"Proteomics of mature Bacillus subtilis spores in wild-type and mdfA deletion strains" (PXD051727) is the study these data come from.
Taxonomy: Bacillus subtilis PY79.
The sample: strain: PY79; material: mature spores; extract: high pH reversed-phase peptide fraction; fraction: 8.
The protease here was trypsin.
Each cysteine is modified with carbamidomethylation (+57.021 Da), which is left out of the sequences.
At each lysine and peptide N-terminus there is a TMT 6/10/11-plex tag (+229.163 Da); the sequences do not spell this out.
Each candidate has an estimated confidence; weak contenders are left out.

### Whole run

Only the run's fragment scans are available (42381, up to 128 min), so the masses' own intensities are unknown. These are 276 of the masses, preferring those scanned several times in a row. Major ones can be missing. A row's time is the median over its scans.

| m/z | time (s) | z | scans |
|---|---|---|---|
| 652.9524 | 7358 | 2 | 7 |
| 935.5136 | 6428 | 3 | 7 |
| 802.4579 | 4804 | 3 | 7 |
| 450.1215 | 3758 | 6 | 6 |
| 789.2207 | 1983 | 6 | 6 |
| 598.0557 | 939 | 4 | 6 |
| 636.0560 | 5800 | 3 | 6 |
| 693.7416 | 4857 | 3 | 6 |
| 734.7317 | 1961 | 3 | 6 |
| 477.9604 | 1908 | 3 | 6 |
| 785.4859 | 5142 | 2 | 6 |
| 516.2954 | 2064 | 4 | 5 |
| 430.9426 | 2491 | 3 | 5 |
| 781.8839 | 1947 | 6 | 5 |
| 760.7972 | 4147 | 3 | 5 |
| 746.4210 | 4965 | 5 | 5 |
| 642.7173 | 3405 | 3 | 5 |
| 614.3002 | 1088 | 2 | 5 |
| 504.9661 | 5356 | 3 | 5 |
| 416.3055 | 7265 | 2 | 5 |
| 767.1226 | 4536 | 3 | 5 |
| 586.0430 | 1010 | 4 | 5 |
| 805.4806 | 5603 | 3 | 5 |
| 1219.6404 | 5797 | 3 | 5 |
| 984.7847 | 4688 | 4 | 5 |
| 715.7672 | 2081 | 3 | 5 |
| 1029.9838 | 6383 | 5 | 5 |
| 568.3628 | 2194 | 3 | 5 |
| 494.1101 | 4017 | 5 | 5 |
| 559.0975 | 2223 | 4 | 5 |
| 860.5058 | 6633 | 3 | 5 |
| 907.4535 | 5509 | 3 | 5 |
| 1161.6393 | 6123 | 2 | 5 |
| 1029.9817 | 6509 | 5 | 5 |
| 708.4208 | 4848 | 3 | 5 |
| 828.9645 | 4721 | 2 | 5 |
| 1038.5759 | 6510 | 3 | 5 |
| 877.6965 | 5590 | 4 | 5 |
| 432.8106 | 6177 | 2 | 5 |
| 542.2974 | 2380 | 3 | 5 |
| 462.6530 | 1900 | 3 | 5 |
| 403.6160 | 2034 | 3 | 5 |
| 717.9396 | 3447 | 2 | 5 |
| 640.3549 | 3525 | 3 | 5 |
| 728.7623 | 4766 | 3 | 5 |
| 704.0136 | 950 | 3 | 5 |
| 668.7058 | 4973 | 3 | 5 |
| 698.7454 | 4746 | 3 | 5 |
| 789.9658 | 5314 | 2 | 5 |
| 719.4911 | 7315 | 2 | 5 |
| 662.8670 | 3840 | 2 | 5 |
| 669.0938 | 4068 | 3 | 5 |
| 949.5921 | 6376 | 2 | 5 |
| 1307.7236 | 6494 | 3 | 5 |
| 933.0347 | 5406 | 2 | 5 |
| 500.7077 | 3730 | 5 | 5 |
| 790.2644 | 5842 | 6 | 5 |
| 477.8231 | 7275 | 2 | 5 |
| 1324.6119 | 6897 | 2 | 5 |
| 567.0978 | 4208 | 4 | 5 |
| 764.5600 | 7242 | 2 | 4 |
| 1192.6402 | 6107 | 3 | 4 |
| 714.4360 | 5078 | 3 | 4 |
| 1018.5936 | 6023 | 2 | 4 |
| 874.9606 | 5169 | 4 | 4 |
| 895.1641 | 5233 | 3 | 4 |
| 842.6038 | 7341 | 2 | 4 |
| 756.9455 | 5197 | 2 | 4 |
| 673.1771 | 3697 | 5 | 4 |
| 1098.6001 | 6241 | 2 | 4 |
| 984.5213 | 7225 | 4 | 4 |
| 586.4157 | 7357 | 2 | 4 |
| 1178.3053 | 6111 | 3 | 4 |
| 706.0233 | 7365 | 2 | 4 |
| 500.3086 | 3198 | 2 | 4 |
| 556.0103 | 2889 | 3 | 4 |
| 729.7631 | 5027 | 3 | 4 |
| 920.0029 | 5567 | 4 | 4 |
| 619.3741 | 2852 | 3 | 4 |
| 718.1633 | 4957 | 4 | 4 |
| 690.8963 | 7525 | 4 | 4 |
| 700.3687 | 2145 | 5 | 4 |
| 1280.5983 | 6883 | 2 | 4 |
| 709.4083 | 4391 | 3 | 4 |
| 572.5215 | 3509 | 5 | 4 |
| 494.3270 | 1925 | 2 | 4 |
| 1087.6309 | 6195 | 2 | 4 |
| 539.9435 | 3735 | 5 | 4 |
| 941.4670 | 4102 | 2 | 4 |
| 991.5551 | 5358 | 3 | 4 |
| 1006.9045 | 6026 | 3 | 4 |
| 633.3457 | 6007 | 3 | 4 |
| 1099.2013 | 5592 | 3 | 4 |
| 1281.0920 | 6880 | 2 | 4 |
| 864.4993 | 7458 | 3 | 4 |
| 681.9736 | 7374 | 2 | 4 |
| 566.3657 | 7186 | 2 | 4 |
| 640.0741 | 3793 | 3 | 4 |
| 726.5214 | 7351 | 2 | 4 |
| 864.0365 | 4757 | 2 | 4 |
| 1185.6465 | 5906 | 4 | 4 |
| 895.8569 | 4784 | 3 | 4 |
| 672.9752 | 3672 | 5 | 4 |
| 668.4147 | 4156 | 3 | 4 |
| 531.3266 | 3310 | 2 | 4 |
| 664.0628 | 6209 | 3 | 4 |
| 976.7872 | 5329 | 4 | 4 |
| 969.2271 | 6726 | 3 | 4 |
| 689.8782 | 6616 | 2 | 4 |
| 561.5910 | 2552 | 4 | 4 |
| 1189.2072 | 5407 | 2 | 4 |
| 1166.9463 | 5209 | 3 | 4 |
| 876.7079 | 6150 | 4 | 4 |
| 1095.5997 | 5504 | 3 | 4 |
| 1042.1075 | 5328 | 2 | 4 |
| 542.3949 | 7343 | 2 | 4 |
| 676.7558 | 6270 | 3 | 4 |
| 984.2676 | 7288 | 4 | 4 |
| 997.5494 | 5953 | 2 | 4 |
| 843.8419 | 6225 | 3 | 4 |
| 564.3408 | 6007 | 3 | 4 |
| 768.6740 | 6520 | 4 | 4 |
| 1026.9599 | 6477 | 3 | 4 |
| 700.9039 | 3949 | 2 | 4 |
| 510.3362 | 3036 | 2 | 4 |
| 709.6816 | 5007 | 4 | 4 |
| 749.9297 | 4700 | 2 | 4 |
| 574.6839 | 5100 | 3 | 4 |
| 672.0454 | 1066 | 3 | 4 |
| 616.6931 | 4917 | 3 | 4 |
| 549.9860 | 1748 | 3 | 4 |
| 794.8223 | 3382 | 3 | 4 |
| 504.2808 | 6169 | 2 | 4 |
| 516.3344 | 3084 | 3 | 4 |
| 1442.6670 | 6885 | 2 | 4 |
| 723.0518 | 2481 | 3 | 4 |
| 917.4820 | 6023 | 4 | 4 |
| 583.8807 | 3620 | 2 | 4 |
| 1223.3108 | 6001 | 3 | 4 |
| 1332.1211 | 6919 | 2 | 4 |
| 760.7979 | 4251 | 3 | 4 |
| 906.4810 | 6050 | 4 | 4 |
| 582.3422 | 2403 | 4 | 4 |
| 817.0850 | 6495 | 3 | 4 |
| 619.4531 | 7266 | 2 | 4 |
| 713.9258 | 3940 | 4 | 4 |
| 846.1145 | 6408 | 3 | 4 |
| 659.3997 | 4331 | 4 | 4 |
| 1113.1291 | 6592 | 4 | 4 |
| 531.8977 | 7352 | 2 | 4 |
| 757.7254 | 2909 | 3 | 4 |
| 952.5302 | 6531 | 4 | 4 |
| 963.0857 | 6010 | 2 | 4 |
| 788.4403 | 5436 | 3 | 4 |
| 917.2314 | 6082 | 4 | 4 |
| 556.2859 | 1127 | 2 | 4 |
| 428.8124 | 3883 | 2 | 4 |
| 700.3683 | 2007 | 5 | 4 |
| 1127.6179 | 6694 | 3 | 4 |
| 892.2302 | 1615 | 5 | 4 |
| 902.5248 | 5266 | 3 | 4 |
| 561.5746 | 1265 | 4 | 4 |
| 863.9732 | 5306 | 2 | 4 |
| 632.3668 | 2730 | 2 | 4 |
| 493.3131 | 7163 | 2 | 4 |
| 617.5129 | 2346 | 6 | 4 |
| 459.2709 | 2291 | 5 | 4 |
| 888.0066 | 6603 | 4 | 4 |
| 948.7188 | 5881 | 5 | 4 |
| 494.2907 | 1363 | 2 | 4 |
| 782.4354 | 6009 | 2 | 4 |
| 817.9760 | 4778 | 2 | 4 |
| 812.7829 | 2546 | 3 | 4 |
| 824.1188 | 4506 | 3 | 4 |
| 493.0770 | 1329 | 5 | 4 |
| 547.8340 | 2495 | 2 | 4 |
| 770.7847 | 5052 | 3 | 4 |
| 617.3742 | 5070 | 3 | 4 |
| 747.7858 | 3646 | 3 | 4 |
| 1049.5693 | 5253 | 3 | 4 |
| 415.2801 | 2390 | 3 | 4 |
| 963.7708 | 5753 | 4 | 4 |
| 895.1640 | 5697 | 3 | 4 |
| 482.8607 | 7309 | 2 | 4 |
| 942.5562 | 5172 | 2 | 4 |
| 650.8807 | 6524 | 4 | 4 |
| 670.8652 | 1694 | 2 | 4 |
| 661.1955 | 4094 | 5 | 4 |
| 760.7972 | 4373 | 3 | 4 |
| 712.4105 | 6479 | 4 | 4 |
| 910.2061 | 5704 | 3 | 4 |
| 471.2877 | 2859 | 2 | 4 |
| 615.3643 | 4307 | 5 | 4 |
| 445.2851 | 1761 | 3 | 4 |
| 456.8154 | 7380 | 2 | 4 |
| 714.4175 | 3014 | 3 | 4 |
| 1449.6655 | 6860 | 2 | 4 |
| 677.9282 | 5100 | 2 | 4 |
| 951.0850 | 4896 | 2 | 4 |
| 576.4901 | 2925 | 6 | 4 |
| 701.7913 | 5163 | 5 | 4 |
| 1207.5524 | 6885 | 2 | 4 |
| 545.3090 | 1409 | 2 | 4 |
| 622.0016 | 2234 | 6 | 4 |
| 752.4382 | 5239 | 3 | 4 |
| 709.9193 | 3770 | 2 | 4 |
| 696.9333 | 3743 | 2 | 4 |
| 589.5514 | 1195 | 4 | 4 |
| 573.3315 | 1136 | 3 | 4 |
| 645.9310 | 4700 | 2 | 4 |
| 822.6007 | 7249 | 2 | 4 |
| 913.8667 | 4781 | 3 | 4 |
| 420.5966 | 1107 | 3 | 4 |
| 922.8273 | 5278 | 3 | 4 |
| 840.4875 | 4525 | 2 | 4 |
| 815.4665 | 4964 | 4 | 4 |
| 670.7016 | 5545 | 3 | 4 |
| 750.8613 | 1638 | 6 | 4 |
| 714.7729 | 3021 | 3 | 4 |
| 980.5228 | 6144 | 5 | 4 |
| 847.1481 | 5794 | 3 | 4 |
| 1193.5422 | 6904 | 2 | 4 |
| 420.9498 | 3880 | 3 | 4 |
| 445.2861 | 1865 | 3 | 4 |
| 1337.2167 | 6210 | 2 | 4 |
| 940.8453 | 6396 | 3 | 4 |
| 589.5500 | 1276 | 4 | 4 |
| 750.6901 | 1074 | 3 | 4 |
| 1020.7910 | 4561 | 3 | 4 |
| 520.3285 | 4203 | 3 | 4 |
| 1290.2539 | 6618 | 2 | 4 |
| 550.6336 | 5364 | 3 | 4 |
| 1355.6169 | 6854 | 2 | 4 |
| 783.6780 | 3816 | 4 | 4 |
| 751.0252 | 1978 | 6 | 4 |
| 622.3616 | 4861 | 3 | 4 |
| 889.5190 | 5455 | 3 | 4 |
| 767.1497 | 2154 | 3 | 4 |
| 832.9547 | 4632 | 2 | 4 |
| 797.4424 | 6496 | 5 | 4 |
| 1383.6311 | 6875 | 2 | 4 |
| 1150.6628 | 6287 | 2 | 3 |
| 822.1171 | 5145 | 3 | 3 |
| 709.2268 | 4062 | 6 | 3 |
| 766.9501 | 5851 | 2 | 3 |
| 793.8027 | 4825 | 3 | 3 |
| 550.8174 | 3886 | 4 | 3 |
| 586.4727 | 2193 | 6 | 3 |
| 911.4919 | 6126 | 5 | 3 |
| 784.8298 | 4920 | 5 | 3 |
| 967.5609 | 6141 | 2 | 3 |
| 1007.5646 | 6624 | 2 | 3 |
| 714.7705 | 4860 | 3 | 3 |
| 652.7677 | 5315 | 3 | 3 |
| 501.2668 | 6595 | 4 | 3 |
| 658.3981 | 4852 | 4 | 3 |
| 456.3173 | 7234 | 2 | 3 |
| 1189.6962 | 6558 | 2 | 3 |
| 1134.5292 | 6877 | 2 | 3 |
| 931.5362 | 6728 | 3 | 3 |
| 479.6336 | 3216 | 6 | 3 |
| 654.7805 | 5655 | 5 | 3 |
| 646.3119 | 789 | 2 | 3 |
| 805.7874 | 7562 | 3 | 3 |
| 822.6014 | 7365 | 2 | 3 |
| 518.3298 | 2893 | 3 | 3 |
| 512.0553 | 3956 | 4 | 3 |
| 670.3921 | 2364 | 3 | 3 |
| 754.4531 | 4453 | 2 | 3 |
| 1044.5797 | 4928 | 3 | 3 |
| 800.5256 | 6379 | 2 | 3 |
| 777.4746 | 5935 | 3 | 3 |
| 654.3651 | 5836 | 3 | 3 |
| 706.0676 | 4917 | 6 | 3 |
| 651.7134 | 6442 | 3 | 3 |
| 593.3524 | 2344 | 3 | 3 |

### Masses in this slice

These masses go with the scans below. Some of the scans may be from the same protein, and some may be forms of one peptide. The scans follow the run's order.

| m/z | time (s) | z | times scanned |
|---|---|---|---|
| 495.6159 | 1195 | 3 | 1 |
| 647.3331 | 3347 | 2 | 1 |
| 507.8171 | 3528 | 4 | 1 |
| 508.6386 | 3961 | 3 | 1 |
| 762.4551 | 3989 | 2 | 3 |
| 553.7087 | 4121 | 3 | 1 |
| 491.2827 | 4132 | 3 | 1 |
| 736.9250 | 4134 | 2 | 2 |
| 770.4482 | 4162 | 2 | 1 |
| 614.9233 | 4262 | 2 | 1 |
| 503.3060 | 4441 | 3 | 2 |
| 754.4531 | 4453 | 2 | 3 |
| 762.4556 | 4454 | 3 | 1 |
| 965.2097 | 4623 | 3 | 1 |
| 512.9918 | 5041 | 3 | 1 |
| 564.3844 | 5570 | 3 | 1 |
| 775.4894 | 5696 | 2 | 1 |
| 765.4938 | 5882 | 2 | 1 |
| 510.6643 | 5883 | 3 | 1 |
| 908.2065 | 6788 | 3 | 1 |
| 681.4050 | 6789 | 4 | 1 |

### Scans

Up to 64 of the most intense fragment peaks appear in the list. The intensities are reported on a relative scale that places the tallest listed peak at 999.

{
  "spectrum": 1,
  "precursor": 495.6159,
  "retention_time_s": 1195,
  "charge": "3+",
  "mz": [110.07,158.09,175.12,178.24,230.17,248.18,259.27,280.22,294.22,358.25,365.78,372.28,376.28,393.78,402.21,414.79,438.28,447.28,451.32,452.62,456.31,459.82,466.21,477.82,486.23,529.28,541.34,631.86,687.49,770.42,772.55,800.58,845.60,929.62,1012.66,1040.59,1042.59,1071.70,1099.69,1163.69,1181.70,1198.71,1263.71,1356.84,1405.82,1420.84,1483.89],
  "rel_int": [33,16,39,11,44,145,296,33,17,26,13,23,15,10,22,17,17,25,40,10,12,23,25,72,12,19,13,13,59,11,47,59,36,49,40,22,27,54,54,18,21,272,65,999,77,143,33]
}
Putative IDs: {"KQITM(+15.99)SM(+15.99)R": "90%"}
Peak assignments: [(175.12, "y1"), (294.22, "b1++"), (358.25, "b2++"), (414.79, "b3++"), (929.62, "b4"), (1163.69, "b6"), (158.09, "y1-NH3"), (456.31, "b4-H2O++"), (1012.66, "b5-CH4SO"), (1099.69, "b6-CH4SO"), (687.49, "a2"), (800.58, "a3"), (230.17, "tag ion")]

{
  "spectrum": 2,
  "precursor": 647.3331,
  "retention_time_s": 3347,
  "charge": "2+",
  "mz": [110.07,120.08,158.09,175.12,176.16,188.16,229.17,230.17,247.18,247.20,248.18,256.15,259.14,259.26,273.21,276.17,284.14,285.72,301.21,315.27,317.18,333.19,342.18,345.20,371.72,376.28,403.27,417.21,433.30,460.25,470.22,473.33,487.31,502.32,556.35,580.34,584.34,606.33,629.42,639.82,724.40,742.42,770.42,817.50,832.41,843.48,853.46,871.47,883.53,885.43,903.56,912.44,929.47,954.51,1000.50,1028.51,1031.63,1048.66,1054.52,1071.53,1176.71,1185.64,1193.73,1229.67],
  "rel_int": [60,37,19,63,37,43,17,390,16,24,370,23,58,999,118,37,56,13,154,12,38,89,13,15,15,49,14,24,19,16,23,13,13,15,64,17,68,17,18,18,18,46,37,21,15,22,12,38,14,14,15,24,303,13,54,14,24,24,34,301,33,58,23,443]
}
Putative IDs: {"APWWTM(+15.99)TR": "99%"}
Peak assignments: [(175.12, "y1"), (276.17, "y2"), (301.21, "b1"), (584.34, "b3"), (770.42, "b4"), (871.47, "b5"), (158.09, "y1-NH3"), (259.14, "y2-NH3"), (460.25, "y4-CH4SO"), (832.41, "y6-CH4SO"), (929.47, "y7-CH4SO"), (853.46, "b5-H2O"), (954.51, "b6-CH4SO"), (1000.50, "b6-H2O"), (273.21, "a1"), (556.35, "a3"), (742.42, "a4"), (843.48, "a5"), (230.17, "tag ion")]

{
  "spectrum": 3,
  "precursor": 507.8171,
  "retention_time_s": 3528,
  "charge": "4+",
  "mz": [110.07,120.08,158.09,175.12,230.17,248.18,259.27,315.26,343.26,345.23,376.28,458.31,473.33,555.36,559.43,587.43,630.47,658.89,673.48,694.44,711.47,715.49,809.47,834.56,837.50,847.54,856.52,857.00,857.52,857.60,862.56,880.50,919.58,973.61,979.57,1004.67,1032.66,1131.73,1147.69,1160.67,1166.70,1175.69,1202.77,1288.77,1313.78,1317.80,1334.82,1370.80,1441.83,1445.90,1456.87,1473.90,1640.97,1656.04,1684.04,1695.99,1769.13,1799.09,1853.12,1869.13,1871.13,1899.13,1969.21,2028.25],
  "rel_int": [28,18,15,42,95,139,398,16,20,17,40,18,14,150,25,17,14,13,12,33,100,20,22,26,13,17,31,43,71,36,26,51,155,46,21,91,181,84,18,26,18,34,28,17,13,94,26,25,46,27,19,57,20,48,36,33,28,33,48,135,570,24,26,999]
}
Putative IDs: {"KAGFGLVADRPLIGR": "99%"}
Peak assignments: [(175.12, "y1"), (345.23, "y3"), (458.31, "y4"), (555.36, "y5"), (711.47, "y6"), (1166.70, "y11"), (1313.78, "y12"), (1370.80, "y13"), (1441.83, "y14"), (587.43, "b1"), (715.49, "b3"), (862.56, "b4"), (919.58, "b5"), (1032.66, "b6"), (1131.73, "b7"), (1202.77, "b8"), (1317.80, "b9"), (1473.90, "b10"), (1684.04, "b12"), (158.09, "y1-NH3"), (694.44, "y6-NH3"), (809.47, "y7-NH3"), (880.50, "y8-NH3"), (979.57, "y9-NH3"), (1456.87, "b10-NH3"), (559.43, "a1"), (630.47, "a2"), (834.56, "a4"), (1004.67, "a6"), (1445.90, "a10"), (1656.04, "a12"), (2028.25, "parent"), (120.08, "F immonium"), (230.17, "tag ion")]

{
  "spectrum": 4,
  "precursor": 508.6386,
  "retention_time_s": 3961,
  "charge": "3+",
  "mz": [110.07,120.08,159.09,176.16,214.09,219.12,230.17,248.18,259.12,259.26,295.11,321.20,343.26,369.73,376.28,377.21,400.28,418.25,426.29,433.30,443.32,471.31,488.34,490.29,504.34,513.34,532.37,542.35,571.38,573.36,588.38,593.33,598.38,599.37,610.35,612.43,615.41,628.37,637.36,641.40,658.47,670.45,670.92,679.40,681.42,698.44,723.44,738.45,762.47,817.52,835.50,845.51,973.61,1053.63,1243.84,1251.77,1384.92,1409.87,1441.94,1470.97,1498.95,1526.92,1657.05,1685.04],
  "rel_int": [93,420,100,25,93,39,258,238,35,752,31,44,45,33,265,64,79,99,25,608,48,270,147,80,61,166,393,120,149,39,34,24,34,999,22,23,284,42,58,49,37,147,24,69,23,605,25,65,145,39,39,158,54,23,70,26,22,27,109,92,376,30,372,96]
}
Putative IDs: {"LGAQVFM(+15.99)VGK": "99%"}
Peak assignments: [(376.28, "y1"), (433.30, "y2"), (532.37, "y3"), (679.40, "y4"), (343.26, "b1"), (400.28, "b2"), (471.31, "b3"), (599.37, "b4"), (698.44, "b5"), (845.51, "b6"), (615.41, "y4-CH4SO"), (762.47, "y5-CH4SO"), (681.42, "b5-NH3"), (443.32, "a3"), (571.38, "a4"), (670.45, "a5"), (817.52, "a6"), (295.11, "internal FM(+15.99)"), (120.08, "F immonium"), (230.17, "tag ion")]

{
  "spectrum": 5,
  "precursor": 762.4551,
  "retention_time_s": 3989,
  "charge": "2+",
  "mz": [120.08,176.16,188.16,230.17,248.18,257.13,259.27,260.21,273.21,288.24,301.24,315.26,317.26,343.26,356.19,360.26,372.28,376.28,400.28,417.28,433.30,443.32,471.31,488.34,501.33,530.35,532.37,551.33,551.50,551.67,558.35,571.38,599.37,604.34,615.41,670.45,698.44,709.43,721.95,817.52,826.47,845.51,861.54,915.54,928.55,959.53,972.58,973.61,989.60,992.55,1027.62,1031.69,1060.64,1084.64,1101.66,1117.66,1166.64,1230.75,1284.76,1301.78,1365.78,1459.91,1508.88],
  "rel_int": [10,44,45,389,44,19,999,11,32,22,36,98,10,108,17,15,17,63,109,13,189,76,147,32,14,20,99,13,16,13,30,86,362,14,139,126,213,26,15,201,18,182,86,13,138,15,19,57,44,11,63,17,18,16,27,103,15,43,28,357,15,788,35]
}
Same neutral mass as scan 4, at another charge and at about the same time. The peaks in common include that scan's b2, b3, b4, b5, b6, y1, y2 and y3.
Putative IDs: {"LGAQVFM(+15.99)VGK": "99%"}
Peak assignments: [(376.28, "y1"), (433.30, "y2"), (532.37, "y3"), (826.47, "y5"), (343.26, "b1"), (400.28, "b2"), (471.31, "b3"), (599.37, "b4"), (698.44, "b5"), (845.51, "b6"), (992.55, "b7"), (615.41, "y4-CH4SO"), (861.54, "y6-CH4SO"), (989.60, "y7-CH4SO"), (1060.64, "y8-CH4SO"), (1117.66, "y9-CH4SO"), (928.55, "b7-CH4SO"), (1027.62, "b8-CH4SO"), (1084.64, "b9-CH4SO"), (315.26, "a1"), (372.28, "a2"), (443.32, "a3"), (571.38, "a4"), (670.45, "a5"), (817.52, "a6"), (257.13, "internal GAQ"), (356.19, "internal GAQV"), (120.08, "F immonium"), (230.17, "tag ion")]

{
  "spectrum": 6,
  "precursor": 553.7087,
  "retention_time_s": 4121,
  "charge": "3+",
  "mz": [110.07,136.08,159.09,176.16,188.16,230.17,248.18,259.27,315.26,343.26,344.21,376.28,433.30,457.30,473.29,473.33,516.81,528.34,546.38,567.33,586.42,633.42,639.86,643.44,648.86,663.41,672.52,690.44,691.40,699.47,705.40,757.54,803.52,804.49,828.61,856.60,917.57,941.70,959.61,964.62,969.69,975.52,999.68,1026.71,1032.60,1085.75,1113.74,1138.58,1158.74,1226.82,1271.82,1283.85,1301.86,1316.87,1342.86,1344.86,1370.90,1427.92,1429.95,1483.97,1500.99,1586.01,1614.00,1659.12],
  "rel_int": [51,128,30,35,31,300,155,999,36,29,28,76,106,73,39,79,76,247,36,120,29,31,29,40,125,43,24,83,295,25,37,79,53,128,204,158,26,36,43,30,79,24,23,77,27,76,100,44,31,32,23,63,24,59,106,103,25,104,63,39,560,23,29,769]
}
Putative IDs: {"LKGVLGSLGK": "99%"}
Peak assignments: [(376.28, "y1"), (433.30, "y2"), (546.38, "y3"), (633.42, "y4"), (690.44, "y5"), (803.52, "y6"), (959.61, "y8"), (1316.87, "y9"), (343.26, "b1"), (757.54, "b3"), (856.60, "b4"), (969.69, "b5"), (1026.71, "b6"), (1113.74, "b7"), (1226.82, "b8"), (1283.85, "b9"), (315.26, "a1"), (672.52, "a2"), (828.61, "a4"), (941.70, "a5"), (1085.75, "a7"), (1659.12, "parent"), (230.17, "tag ion")]

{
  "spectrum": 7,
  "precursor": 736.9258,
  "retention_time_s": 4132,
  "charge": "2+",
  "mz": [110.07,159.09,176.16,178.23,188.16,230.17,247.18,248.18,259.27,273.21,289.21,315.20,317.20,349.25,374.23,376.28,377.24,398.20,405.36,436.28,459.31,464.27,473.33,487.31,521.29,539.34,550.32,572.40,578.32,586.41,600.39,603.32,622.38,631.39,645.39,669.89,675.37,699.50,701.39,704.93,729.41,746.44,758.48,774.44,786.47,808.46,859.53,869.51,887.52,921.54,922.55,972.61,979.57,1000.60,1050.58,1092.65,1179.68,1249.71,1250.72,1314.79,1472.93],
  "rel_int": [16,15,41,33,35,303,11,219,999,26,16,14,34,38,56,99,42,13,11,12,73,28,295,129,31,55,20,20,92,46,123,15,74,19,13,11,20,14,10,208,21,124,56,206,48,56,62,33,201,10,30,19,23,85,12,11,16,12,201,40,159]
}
Putative IDs: {"SGLLWM(+15.99)YK with an M+1 precursor": "95%"}
Peak assignments: [(376.28, "y1"), (539.34, "y2"), (317.20, "b1"), (374.23, "b2"), (487.31, "b3"), (600.39, "b4"), (786.47, "b5"), (622.38, "y3-CH4SO"), (808.46, "y4-CH4SO"), (921.54, "y5-CH4SO"), (869.51, "b6-CH4SO"), (289.21, "a1"), (459.31, "a3"), (572.40, "a4"), (758.48, "a5"), (159.09, "W immonium"), (230.17, "tag ion"), (922.55, "y5-CH4SO isotope")]

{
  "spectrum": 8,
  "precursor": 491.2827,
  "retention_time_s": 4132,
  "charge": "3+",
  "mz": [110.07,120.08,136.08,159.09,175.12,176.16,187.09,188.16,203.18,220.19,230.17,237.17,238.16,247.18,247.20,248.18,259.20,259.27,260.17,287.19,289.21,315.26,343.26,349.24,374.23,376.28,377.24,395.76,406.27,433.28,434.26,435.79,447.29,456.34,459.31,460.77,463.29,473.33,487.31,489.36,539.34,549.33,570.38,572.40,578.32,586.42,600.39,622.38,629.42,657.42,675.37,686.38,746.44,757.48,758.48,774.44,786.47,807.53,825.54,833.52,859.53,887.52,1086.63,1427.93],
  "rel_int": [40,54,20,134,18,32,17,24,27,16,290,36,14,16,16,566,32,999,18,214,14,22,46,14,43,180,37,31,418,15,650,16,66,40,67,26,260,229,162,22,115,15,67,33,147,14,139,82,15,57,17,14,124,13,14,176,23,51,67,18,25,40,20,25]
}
Putative IDs: {"SGLLWM(+15.99)YK": "98%"}
Peak assignments: [(376.28, "y1"), (539.34, "y2"), (686.38, "y3"), (374.23, "b2"), (487.31, "b3"), (600.39, "b4"), (786.47, "b5"), (622.38, "y3-CH4SO"), (289.21, "a1"), (459.31, "a3"), (572.40, "a4"), (758.48, "a5"), (136.08, "Y immonium"), (159.09, "W immonium"), (230.17, "tag ion")]
Probably co-isolated: FSGGPVIIPK, 3+, precursor 491.65. Ions: y2 473.33, b4 578.32, y3 586.42, b5 675.37, b6 774.44, b7 887.52

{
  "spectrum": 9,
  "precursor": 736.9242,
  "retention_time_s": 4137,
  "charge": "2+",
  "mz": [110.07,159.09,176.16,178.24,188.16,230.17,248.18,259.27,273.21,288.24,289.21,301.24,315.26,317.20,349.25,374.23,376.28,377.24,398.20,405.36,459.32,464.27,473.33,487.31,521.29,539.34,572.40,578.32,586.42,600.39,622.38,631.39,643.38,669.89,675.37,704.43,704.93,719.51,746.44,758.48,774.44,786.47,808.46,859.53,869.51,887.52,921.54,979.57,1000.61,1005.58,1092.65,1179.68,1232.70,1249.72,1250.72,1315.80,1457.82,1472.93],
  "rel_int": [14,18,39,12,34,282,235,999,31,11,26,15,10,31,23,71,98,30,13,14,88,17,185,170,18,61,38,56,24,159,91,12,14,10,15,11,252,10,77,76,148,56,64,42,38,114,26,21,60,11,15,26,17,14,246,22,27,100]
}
Putative IDs: {"SGLLWM(+15.99)YK with an M+1 precursor": "99%"}
Peak assignments: [(376.28, "y1"), (539.34, "y2"), (317.20, "b1"), (374.23, "b2"), (487.31, "b3"), (600.39, "b4"), (786.47, "b5"), (622.38, "y3-CH4SO"), (808.46, "y4-CH4SO"), (921.54, "y5-CH4SO"), (869.51, "b6-CH4SO"), (289.21, "a1"), (459.32, "a3"), (572.40, "a4"), (758.48, "a5"), (704.43, "parent-CH4SO++"), (159.09, "W immonium"), (230.17, "tag ion"), (704.93, "parent-CH4SO++ isotope")]

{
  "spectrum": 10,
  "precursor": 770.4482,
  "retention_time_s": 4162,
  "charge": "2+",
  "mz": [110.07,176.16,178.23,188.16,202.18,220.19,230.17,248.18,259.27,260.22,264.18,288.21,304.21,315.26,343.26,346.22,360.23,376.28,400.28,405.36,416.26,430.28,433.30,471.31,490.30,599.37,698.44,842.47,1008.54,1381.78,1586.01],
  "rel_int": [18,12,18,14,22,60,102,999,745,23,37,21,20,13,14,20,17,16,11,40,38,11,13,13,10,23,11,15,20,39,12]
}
Putative IDs: {"LGAQVFM(+31.99)VGK": "40%"}
Peak assignments: [(376.28, "y1"), (433.30, "y2"), (842.47, "y5"), (343.26, "b1"), (400.28, "b2"), (471.31, "b3"), (599.37, "b4"), (698.44, "b5"), (1008.54, "b7"), (315.26, "a1"), (230.17, "tag ion")]

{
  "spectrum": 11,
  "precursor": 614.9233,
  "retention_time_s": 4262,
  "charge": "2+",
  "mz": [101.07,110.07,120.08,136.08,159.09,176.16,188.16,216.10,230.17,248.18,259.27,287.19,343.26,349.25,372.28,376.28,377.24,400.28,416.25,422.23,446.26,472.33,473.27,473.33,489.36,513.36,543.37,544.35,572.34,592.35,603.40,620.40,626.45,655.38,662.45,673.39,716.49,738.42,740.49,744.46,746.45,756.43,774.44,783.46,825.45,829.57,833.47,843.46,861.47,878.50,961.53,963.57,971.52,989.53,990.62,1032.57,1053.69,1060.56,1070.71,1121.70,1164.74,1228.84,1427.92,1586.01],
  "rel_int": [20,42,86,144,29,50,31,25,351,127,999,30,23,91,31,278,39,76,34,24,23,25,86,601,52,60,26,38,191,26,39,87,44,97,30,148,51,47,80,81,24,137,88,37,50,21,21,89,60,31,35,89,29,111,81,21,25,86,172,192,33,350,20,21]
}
Putative IDs: {"GLILNIK": "90%"}
Peak assignments: [(376.28, "y1"), (489.36, "y2"), (603.40, "y3"), (716.49, "y4"), (829.57, "y5"), (287.19, "b1"), (400.28, "b2"), (513.36, "b3"), (626.45, "b4"), (740.49, "b5"), (372.28, "a2"), (1228.84, "parent"), (230.17, "tag ion")]
Probably co-isolated: WGVTTSQAYFPK, 3+, precursor 615.01. Ions: b2 473.27, y2 473.33, b3 572.34, y3 620.40, b4 673.39, b5 774.44, y4 783.46, b6 861.47, b7 989.53, b8 1060.56

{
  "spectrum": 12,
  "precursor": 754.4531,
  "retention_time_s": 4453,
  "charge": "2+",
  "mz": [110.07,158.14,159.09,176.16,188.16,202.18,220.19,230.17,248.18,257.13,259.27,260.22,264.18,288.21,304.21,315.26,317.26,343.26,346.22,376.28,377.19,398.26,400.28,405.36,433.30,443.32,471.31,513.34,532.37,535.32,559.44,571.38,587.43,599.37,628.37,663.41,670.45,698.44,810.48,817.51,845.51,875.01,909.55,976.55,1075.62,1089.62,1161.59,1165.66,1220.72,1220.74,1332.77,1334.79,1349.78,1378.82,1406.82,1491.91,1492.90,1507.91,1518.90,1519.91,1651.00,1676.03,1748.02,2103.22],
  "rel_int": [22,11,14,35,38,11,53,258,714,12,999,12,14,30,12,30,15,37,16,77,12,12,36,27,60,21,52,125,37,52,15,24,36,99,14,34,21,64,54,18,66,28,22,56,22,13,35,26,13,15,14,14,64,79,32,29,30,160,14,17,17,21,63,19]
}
Against scan 4, the neutral mass is about 16.00 Da lighter. Recurring here: that scan's b2, b3, b4, b5, b6, y1, y2 and y3. Moved by the same mass: scan 4's y4 to 663.41.
Putative IDs: {"LGAQVFMVGK": "90%"}
Peak assignments: [(376.28, "y1"), (433.30, "y2"), (532.37, "y3"), (663.41, "y4"), (810.48, "y5"), (909.55, "y6"), (1165.66, "y9"), (343.26, "b1"), (400.28, "b2"), (471.31, "b3"), (599.37, "b4"), (698.44, "b5"), (845.51, "b6"), (976.55, "b7"), (1075.62, "b8"), (315.26, "a1"), (443.32, "a3"), (571.38, "a4"), (670.45, "a5"), (817.51, "a6"), (1507.91, "parent"), (230.17, "tag ion")]

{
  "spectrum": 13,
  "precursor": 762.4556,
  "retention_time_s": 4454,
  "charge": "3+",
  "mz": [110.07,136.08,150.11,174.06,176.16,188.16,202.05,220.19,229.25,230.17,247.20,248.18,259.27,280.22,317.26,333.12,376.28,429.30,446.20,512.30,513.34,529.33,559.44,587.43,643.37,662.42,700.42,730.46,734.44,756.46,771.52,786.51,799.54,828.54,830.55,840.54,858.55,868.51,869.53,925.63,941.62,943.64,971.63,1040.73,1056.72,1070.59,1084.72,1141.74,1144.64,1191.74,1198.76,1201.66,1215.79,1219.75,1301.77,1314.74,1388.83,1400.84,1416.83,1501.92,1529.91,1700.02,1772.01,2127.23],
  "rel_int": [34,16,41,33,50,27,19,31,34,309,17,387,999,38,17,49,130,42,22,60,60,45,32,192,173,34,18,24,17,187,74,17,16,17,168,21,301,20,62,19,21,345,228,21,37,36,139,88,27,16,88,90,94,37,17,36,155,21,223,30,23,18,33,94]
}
Putative IDs: not identified

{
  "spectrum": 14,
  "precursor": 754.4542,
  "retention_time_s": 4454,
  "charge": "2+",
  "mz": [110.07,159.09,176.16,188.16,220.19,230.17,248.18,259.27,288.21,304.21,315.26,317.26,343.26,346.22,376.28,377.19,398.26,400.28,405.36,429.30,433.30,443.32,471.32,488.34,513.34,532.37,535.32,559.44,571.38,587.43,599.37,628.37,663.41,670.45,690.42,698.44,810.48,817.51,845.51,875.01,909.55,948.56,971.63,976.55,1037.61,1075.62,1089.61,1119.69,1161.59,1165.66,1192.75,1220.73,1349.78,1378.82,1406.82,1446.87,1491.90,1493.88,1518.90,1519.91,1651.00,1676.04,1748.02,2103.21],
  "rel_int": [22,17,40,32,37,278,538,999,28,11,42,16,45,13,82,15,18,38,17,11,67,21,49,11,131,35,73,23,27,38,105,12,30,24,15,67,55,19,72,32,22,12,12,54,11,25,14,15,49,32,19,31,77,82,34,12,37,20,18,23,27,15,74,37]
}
The same precursor as scan 12 and at about the same time. The peaks in common include scan 12's b8, y1, y2, y3, y4, y5, y6 and y9.
Putative IDs: {"LGAQVFMVGK": "99%"}
Peak assignments: [(376.28, "y1"), (433.30, "y2"), (532.37, "y3"), (663.41, "y4"), (810.48, "y5"), (909.55, "y6"), (1037.61, "y7"), (1165.66, "y9"), (343.26, "b1"), (400.28, "b2"), (471.32, "b3"), (599.37, "b4"), (698.44, "b5"), (845.51, "b6"), (976.55, "b7"), (1075.62, "b8"), (315.26, "a1"), (443.32, "a3"), (571.38, "a4"), (670.45, "a5"), (948.56, "a7"), (230.17, "tag ion")]

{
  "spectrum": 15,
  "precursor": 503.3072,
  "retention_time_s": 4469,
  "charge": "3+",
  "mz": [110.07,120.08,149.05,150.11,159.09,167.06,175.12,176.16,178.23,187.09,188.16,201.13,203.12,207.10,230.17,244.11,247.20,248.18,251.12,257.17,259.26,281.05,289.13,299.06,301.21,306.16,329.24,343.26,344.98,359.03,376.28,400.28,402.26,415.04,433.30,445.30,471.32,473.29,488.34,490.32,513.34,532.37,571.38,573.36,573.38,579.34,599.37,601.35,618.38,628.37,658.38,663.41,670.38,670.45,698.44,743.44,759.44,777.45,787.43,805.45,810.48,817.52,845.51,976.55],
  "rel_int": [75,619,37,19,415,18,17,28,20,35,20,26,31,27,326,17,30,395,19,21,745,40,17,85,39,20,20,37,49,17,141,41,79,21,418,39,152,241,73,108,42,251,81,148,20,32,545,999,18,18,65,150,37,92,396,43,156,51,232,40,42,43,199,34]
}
The same neutral mass as scan 14, at another charge and at about the same time. Recurring here: scan 14's b5, b6, b7, y1, y2, y3, y4 and y5.
Putative IDs: {"LGAQVFMVGK": "99%"}
Peak assignments: [(376.28, "y1"), (433.30, "y2"), (532.37, "y3"), (663.41, "y4"), (810.48, "y5"), (343.26, "b1"), (400.28, "b2"), (471.32, "b3"), (599.37, "b4"), (698.44, "b5"), (845.51, "b6"), (976.55, "b7"), (571.38, "a4"), (670.45, "a5"), (817.52, "a6"), (120.08, "F immonium"), (230.17, "tag ion")]

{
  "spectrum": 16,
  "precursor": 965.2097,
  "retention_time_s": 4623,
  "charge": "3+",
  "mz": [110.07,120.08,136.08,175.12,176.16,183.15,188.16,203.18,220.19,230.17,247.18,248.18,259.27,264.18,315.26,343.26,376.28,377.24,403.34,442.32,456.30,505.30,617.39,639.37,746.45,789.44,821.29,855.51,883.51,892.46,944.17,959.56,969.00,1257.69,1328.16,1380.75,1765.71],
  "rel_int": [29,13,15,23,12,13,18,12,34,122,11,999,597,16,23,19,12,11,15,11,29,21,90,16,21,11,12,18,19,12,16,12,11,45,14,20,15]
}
Putative IDs: not identified

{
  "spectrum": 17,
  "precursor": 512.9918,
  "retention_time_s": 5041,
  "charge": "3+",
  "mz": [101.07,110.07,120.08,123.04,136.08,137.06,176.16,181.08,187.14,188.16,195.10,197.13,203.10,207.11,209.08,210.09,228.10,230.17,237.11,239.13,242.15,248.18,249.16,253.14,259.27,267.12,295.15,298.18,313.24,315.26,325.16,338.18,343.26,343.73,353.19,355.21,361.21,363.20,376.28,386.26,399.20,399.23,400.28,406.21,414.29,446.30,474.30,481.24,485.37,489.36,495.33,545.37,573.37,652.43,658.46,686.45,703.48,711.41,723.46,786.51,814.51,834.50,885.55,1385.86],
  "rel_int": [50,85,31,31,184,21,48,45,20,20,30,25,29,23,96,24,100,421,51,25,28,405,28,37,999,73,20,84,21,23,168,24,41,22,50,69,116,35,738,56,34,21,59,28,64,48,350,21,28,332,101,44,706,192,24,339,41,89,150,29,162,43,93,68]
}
Putative IDs: {"MIVLQAYIK": "99%"}
Peak assignments: [(376.28, "y1"), (489.36, "y2"), (652.43, "y3"), (723.46, "y4"), (361.21, "b1"), (474.30, "b2"), (573.37, "b3"), (686.45, "b4"), (814.51, "b5"), (885.55, "b6"), (834.50, "y5-NH3"), (446.30, "a2"), (545.37, "a3"), (658.46, "a4"), (786.51, "a5"), (242.15, "internal LQ"), (101.07, "Q immonium"), (136.08, "Y immonium"), (230.17, "tag ion")]

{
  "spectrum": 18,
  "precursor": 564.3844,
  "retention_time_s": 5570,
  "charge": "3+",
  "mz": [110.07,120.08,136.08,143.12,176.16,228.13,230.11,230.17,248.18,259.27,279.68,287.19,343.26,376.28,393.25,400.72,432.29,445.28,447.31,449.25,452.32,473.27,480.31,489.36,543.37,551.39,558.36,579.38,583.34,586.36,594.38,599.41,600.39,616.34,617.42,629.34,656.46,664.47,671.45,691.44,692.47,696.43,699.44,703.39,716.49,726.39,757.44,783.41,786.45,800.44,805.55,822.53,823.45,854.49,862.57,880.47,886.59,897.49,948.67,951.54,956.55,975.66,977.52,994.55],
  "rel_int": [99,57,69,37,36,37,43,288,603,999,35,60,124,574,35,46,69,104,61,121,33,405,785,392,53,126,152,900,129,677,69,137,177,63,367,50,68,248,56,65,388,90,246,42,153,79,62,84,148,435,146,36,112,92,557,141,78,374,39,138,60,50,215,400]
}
Putative IDs: {"LHVILGLVQLK": "99%"}
Peak assignments: [(376.28, "y1"), (489.36, "y2"), (617.42, "y3"), (716.49, "y4"), (886.59, "y6"), (343.26, "b1"), (480.31, "b2"), (579.38, "b3"), (692.47, "b4"), (805.55, "b5"), (862.57, "b6"), (975.66, "b7"), (599.41, "y3-H2O"), (600.39, "y3-NH3"), (452.32, "a2"), (551.39, "a3"), (664.47, "a4"), (110.07, "H immonium"), (230.17, "tag ion")]

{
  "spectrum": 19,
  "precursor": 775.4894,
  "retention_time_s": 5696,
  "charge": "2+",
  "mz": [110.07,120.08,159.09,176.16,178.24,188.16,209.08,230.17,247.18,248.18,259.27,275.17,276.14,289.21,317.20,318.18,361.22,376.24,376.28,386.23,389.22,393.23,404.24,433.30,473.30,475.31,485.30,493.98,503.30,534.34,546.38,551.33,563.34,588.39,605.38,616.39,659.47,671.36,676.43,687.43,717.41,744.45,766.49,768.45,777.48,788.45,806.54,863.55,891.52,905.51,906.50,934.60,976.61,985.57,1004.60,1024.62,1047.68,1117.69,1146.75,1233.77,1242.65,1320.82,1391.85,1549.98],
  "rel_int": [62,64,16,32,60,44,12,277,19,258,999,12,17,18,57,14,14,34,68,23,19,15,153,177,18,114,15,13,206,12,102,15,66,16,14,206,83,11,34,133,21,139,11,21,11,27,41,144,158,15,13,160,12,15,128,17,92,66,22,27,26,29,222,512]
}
Putative IDs: {"SSVLAGFLLGK": "99%"}
Peak assignments: [(376.28, "y1"), (433.30, "y2"), (546.38, "y3"), (659.47, "y4"), (806.54, "y5"), (863.55, "y6"), (934.60, "y7"), (1047.68, "y8"), (1146.75, "y9"), (1233.77, "y10"), (317.20, "b1"), (404.24, "b2"), (503.30, "b3"), (616.39, "b4"), (687.43, "b5"), (744.45, "b6"), (891.52, "b7"), (1004.60, "b8"), (1117.69, "b9"), (386.23, "b2-H2O"), (485.30, "b3-H2O"), (289.21, "a1"), (376.24, "a2"), (475.31, "a3"), (588.39, "a4"), (976.61, "a8"), (766.49, "parent-H2O++"), (1549.98, "parent"), (276.14, "internal AGF"), (318.18, "internal GFL"), (389.22, "internal LAGF"), (120.08, "F immonium"), (230.17, "tag ion")]

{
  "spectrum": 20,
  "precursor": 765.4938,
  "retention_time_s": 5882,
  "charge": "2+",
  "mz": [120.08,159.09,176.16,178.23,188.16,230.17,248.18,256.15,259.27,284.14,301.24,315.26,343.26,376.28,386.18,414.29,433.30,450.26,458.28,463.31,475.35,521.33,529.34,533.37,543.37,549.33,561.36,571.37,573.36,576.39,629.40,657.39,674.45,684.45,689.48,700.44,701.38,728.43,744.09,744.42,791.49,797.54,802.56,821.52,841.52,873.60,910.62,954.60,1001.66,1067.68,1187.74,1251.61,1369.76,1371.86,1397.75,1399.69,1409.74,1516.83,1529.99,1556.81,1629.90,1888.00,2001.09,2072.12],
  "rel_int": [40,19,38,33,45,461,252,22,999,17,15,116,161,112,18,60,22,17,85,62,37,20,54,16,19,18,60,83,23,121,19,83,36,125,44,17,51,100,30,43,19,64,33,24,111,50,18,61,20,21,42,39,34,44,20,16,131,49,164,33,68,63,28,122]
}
Putative IDs: {"LWQALILSK": "99%"}
Peak assignments: [(376.28, "y1"), (463.31, "y2"), (576.39, "y3"), (689.48, "y4"), (802.56, "y5"), (873.60, "y6"), (1001.66, "y7"), (1187.74, "y8"), (343.26, "b1"), (529.34, "b2"), (657.39, "b3"), (728.43, "b4"), (841.52, "b5"), (954.60, "b6"), (1067.68, "b7"), (315.26, "a1"), (629.40, "a3"), (700.44, "a4"), (1529.99, "parent"), (386.18, "internal WQA"), (159.09, "W immonium"), (230.17, "tag ion")]
Probably co-isolated: VEIIILPSESKPAPWFSQTVK, 4+, precursor 764.96. Ions: b2 458.28, y2 475.35, b3 571.37, b4 684.45, y5 791.49, b5 797.54, b6 910.62

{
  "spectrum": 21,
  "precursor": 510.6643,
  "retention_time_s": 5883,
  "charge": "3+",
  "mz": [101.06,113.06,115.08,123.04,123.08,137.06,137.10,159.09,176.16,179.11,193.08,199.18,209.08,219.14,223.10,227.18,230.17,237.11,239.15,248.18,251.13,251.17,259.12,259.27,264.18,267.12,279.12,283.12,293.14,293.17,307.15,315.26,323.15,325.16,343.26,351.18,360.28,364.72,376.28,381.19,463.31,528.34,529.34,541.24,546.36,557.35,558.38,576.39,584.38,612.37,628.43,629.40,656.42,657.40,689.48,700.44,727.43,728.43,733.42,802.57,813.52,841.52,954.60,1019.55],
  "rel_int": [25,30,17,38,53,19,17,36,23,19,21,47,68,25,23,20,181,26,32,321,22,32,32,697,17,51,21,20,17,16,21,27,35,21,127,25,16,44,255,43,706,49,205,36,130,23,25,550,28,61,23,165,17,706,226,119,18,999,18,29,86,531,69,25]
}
Same neutral mass as scan 20, in a different charge state and at about the same time. Recurring here: that scan's b4, b5, b6, y1, y2, y3, y4 and y5.
Putative IDs: {"LWQALILSK": "99%"}
Peak assignments: [(376.28, "y1"), (463.31, "y2"), (576.39, "y3"), (689.48, "y4"), (802.57, "y5"), (343.26, "b1"), (529.34, "b2"), (657.40, "b3"), (728.43, "b4"), (841.52, "b5"), (954.60, "b6"), (558.38, "y3-H2O"), (315.26, "a1"), (629.40, "a3"), (700.44, "a4"), (813.52, "a5"), (199.18, "internal LI-CO"), (227.18, "internal LI"), (159.09, "W immonium"), (230.17, "tag ion")]

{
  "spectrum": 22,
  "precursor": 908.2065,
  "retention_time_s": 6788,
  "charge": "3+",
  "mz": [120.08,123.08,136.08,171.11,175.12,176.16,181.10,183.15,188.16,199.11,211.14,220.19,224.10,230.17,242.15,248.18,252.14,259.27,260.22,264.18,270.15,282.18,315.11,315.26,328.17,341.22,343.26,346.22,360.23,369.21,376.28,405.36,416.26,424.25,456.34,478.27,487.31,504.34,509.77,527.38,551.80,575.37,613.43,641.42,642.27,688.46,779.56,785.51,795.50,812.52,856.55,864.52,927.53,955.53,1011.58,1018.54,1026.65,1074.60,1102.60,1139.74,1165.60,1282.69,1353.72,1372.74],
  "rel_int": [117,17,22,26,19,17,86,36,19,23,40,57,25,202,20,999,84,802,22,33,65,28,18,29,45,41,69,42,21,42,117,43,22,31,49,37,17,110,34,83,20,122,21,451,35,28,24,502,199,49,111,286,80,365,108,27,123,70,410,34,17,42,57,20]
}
Putative IDs: {"LIANPGCFPTAVLLGLAPLAQK": "99%"}
Peak assignments: [(376.28, "y1"), (504.34, "y2"), (575.37, "y3"), (688.46, "y4"), (785.51, "y5"), (856.55, "y6"), (1026.65, "y8"), (1139.74, "y9"), (343.26, "b1"), (456.34, "b2"), (527.38, "b3"), (641.42, "b4"), (795.50, "b6"), (955.53, "b7"), (1102.60, "b8"), (487.31, "y2-NH3"), (1282.69, "b10-H2O"), (1353.72, "b11-H2O"), (315.26, "a1"), (613.43, "a4"), (927.53, "a7"), (1074.60, "a8"), (171.11, "internal AV"), (181.10, "internal PT-H2O"), (183.15, "internal PL-CO"), (199.11, "internal PT"), (211.14, "internal PL"), (242.15, "internal GLA"), (252.14, "internal PTA-H2O"), (270.15, "internal PTA"), (282.18, "internal LAP"), (315.11, "internal PGC"), (369.21, "internal PTAV"), (120.08, "F immonium"), (230.17, "tag ion")]

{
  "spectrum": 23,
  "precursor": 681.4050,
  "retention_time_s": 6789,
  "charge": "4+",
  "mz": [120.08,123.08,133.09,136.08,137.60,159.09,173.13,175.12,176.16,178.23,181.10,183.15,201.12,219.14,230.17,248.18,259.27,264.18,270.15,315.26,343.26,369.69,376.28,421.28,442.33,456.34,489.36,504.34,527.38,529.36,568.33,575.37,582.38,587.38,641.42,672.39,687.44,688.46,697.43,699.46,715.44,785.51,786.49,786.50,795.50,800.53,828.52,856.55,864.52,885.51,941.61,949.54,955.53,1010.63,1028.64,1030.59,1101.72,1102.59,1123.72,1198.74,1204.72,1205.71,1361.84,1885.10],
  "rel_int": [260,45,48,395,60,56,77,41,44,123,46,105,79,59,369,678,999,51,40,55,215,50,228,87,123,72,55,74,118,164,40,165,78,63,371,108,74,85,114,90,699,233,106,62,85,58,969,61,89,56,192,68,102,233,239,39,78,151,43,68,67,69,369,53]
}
Same neutral mass as scan 22, at another charge and at about the same time. Recurring here: scan 22's b7, b8, y1, y2, y3, y4, y5 and y6.
Putative IDs: {"LIANPGCFPTAVLLGLAPLAQK": "99%"}
Peak assignments: [(376.28, "y1"), (504.34, "y2"), (575.37, "y3"), (688.46, "y4"), (785.51, "y5"), (856.55, "y6"), (343.26, "b1"), (456.34, "b2"), (527.38, "b3"), (641.42, "b4"), (795.50, "b6"), (955.53, "b7"), (1102.59, "b8"), (315.26, "a1"), (270.15, "internal PTA"), (120.08, "F immonium"), (230.17, "tag ion")]

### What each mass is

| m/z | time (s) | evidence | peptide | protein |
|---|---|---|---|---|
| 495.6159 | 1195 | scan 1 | KQITM(+15.99)SM(+15.99)R | malK |
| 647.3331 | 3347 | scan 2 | APWWTM(+15.99)TR | yfkQ |
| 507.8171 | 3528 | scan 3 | KAGFGLVADRPLIGR | yutJ |
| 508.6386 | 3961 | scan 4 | LGAQVFM(+15.99)VGK | rbsK |
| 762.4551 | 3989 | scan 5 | LGAQVFM(+15.99)VGK | rbsK |
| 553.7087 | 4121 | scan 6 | LKGVLGSLGK | yutJ |
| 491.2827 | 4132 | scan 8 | SGLLWM(+15.99)YK | yutJ |
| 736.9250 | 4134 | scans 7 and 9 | SGLLWM(+15.99)YK with an M+1 precursor | yutJ |
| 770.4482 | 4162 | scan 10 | LGAQVFM(+31.99)VGK (only a guess) | rbsK, if the peptide is right |
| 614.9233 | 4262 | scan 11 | GLILNIK | yfkQ |
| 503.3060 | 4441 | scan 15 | LGAQVFMVGK | rbsK |
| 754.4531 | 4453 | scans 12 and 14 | LGAQVFMVGK | rbsK |
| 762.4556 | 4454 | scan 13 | unknown | - |
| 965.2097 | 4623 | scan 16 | unknown | - |
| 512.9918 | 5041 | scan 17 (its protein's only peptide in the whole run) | MIVLQAYIK | ycnE (rests on one peptide) |
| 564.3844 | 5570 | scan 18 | LHVILGLVQLK | malK |
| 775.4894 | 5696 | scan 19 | SSVLAGFLLGK | malK |
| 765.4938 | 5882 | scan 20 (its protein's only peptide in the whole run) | LWQALILSK | glvA (rests on one peptide) |
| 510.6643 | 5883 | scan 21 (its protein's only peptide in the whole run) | LWQALILSK | glvA (rests on one peptide) |
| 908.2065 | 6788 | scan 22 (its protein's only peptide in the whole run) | LIANPGCFPTAVLLGLAPLAQK | argC (rests on one peptide) |
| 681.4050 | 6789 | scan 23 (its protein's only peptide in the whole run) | LIANPGCFPTAVLLGLAPLAQK | argC (rests on one peptide) |

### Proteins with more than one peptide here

- Scans 1, 18 and 19: 3 peptides of Sensor histidine kinase MalK (malK, O05250). These scans cover residues 344-354, 383-393 and 445-452 of its 533 residues.
- Scans 2 and 11: 2 peptides of Uncharacterized membrane protein YfkQ (yfkQ, O34486). These scans cover residues 130-136 and 480-487 of its 513 residues.
- Scans 3, 6, 7, 8 and 9: 3 peptides of NADH dehydrogenase-like protein YutJ (yutJ, O32117). These scans cover residues 313-337 and 344-351 of its 355 residues.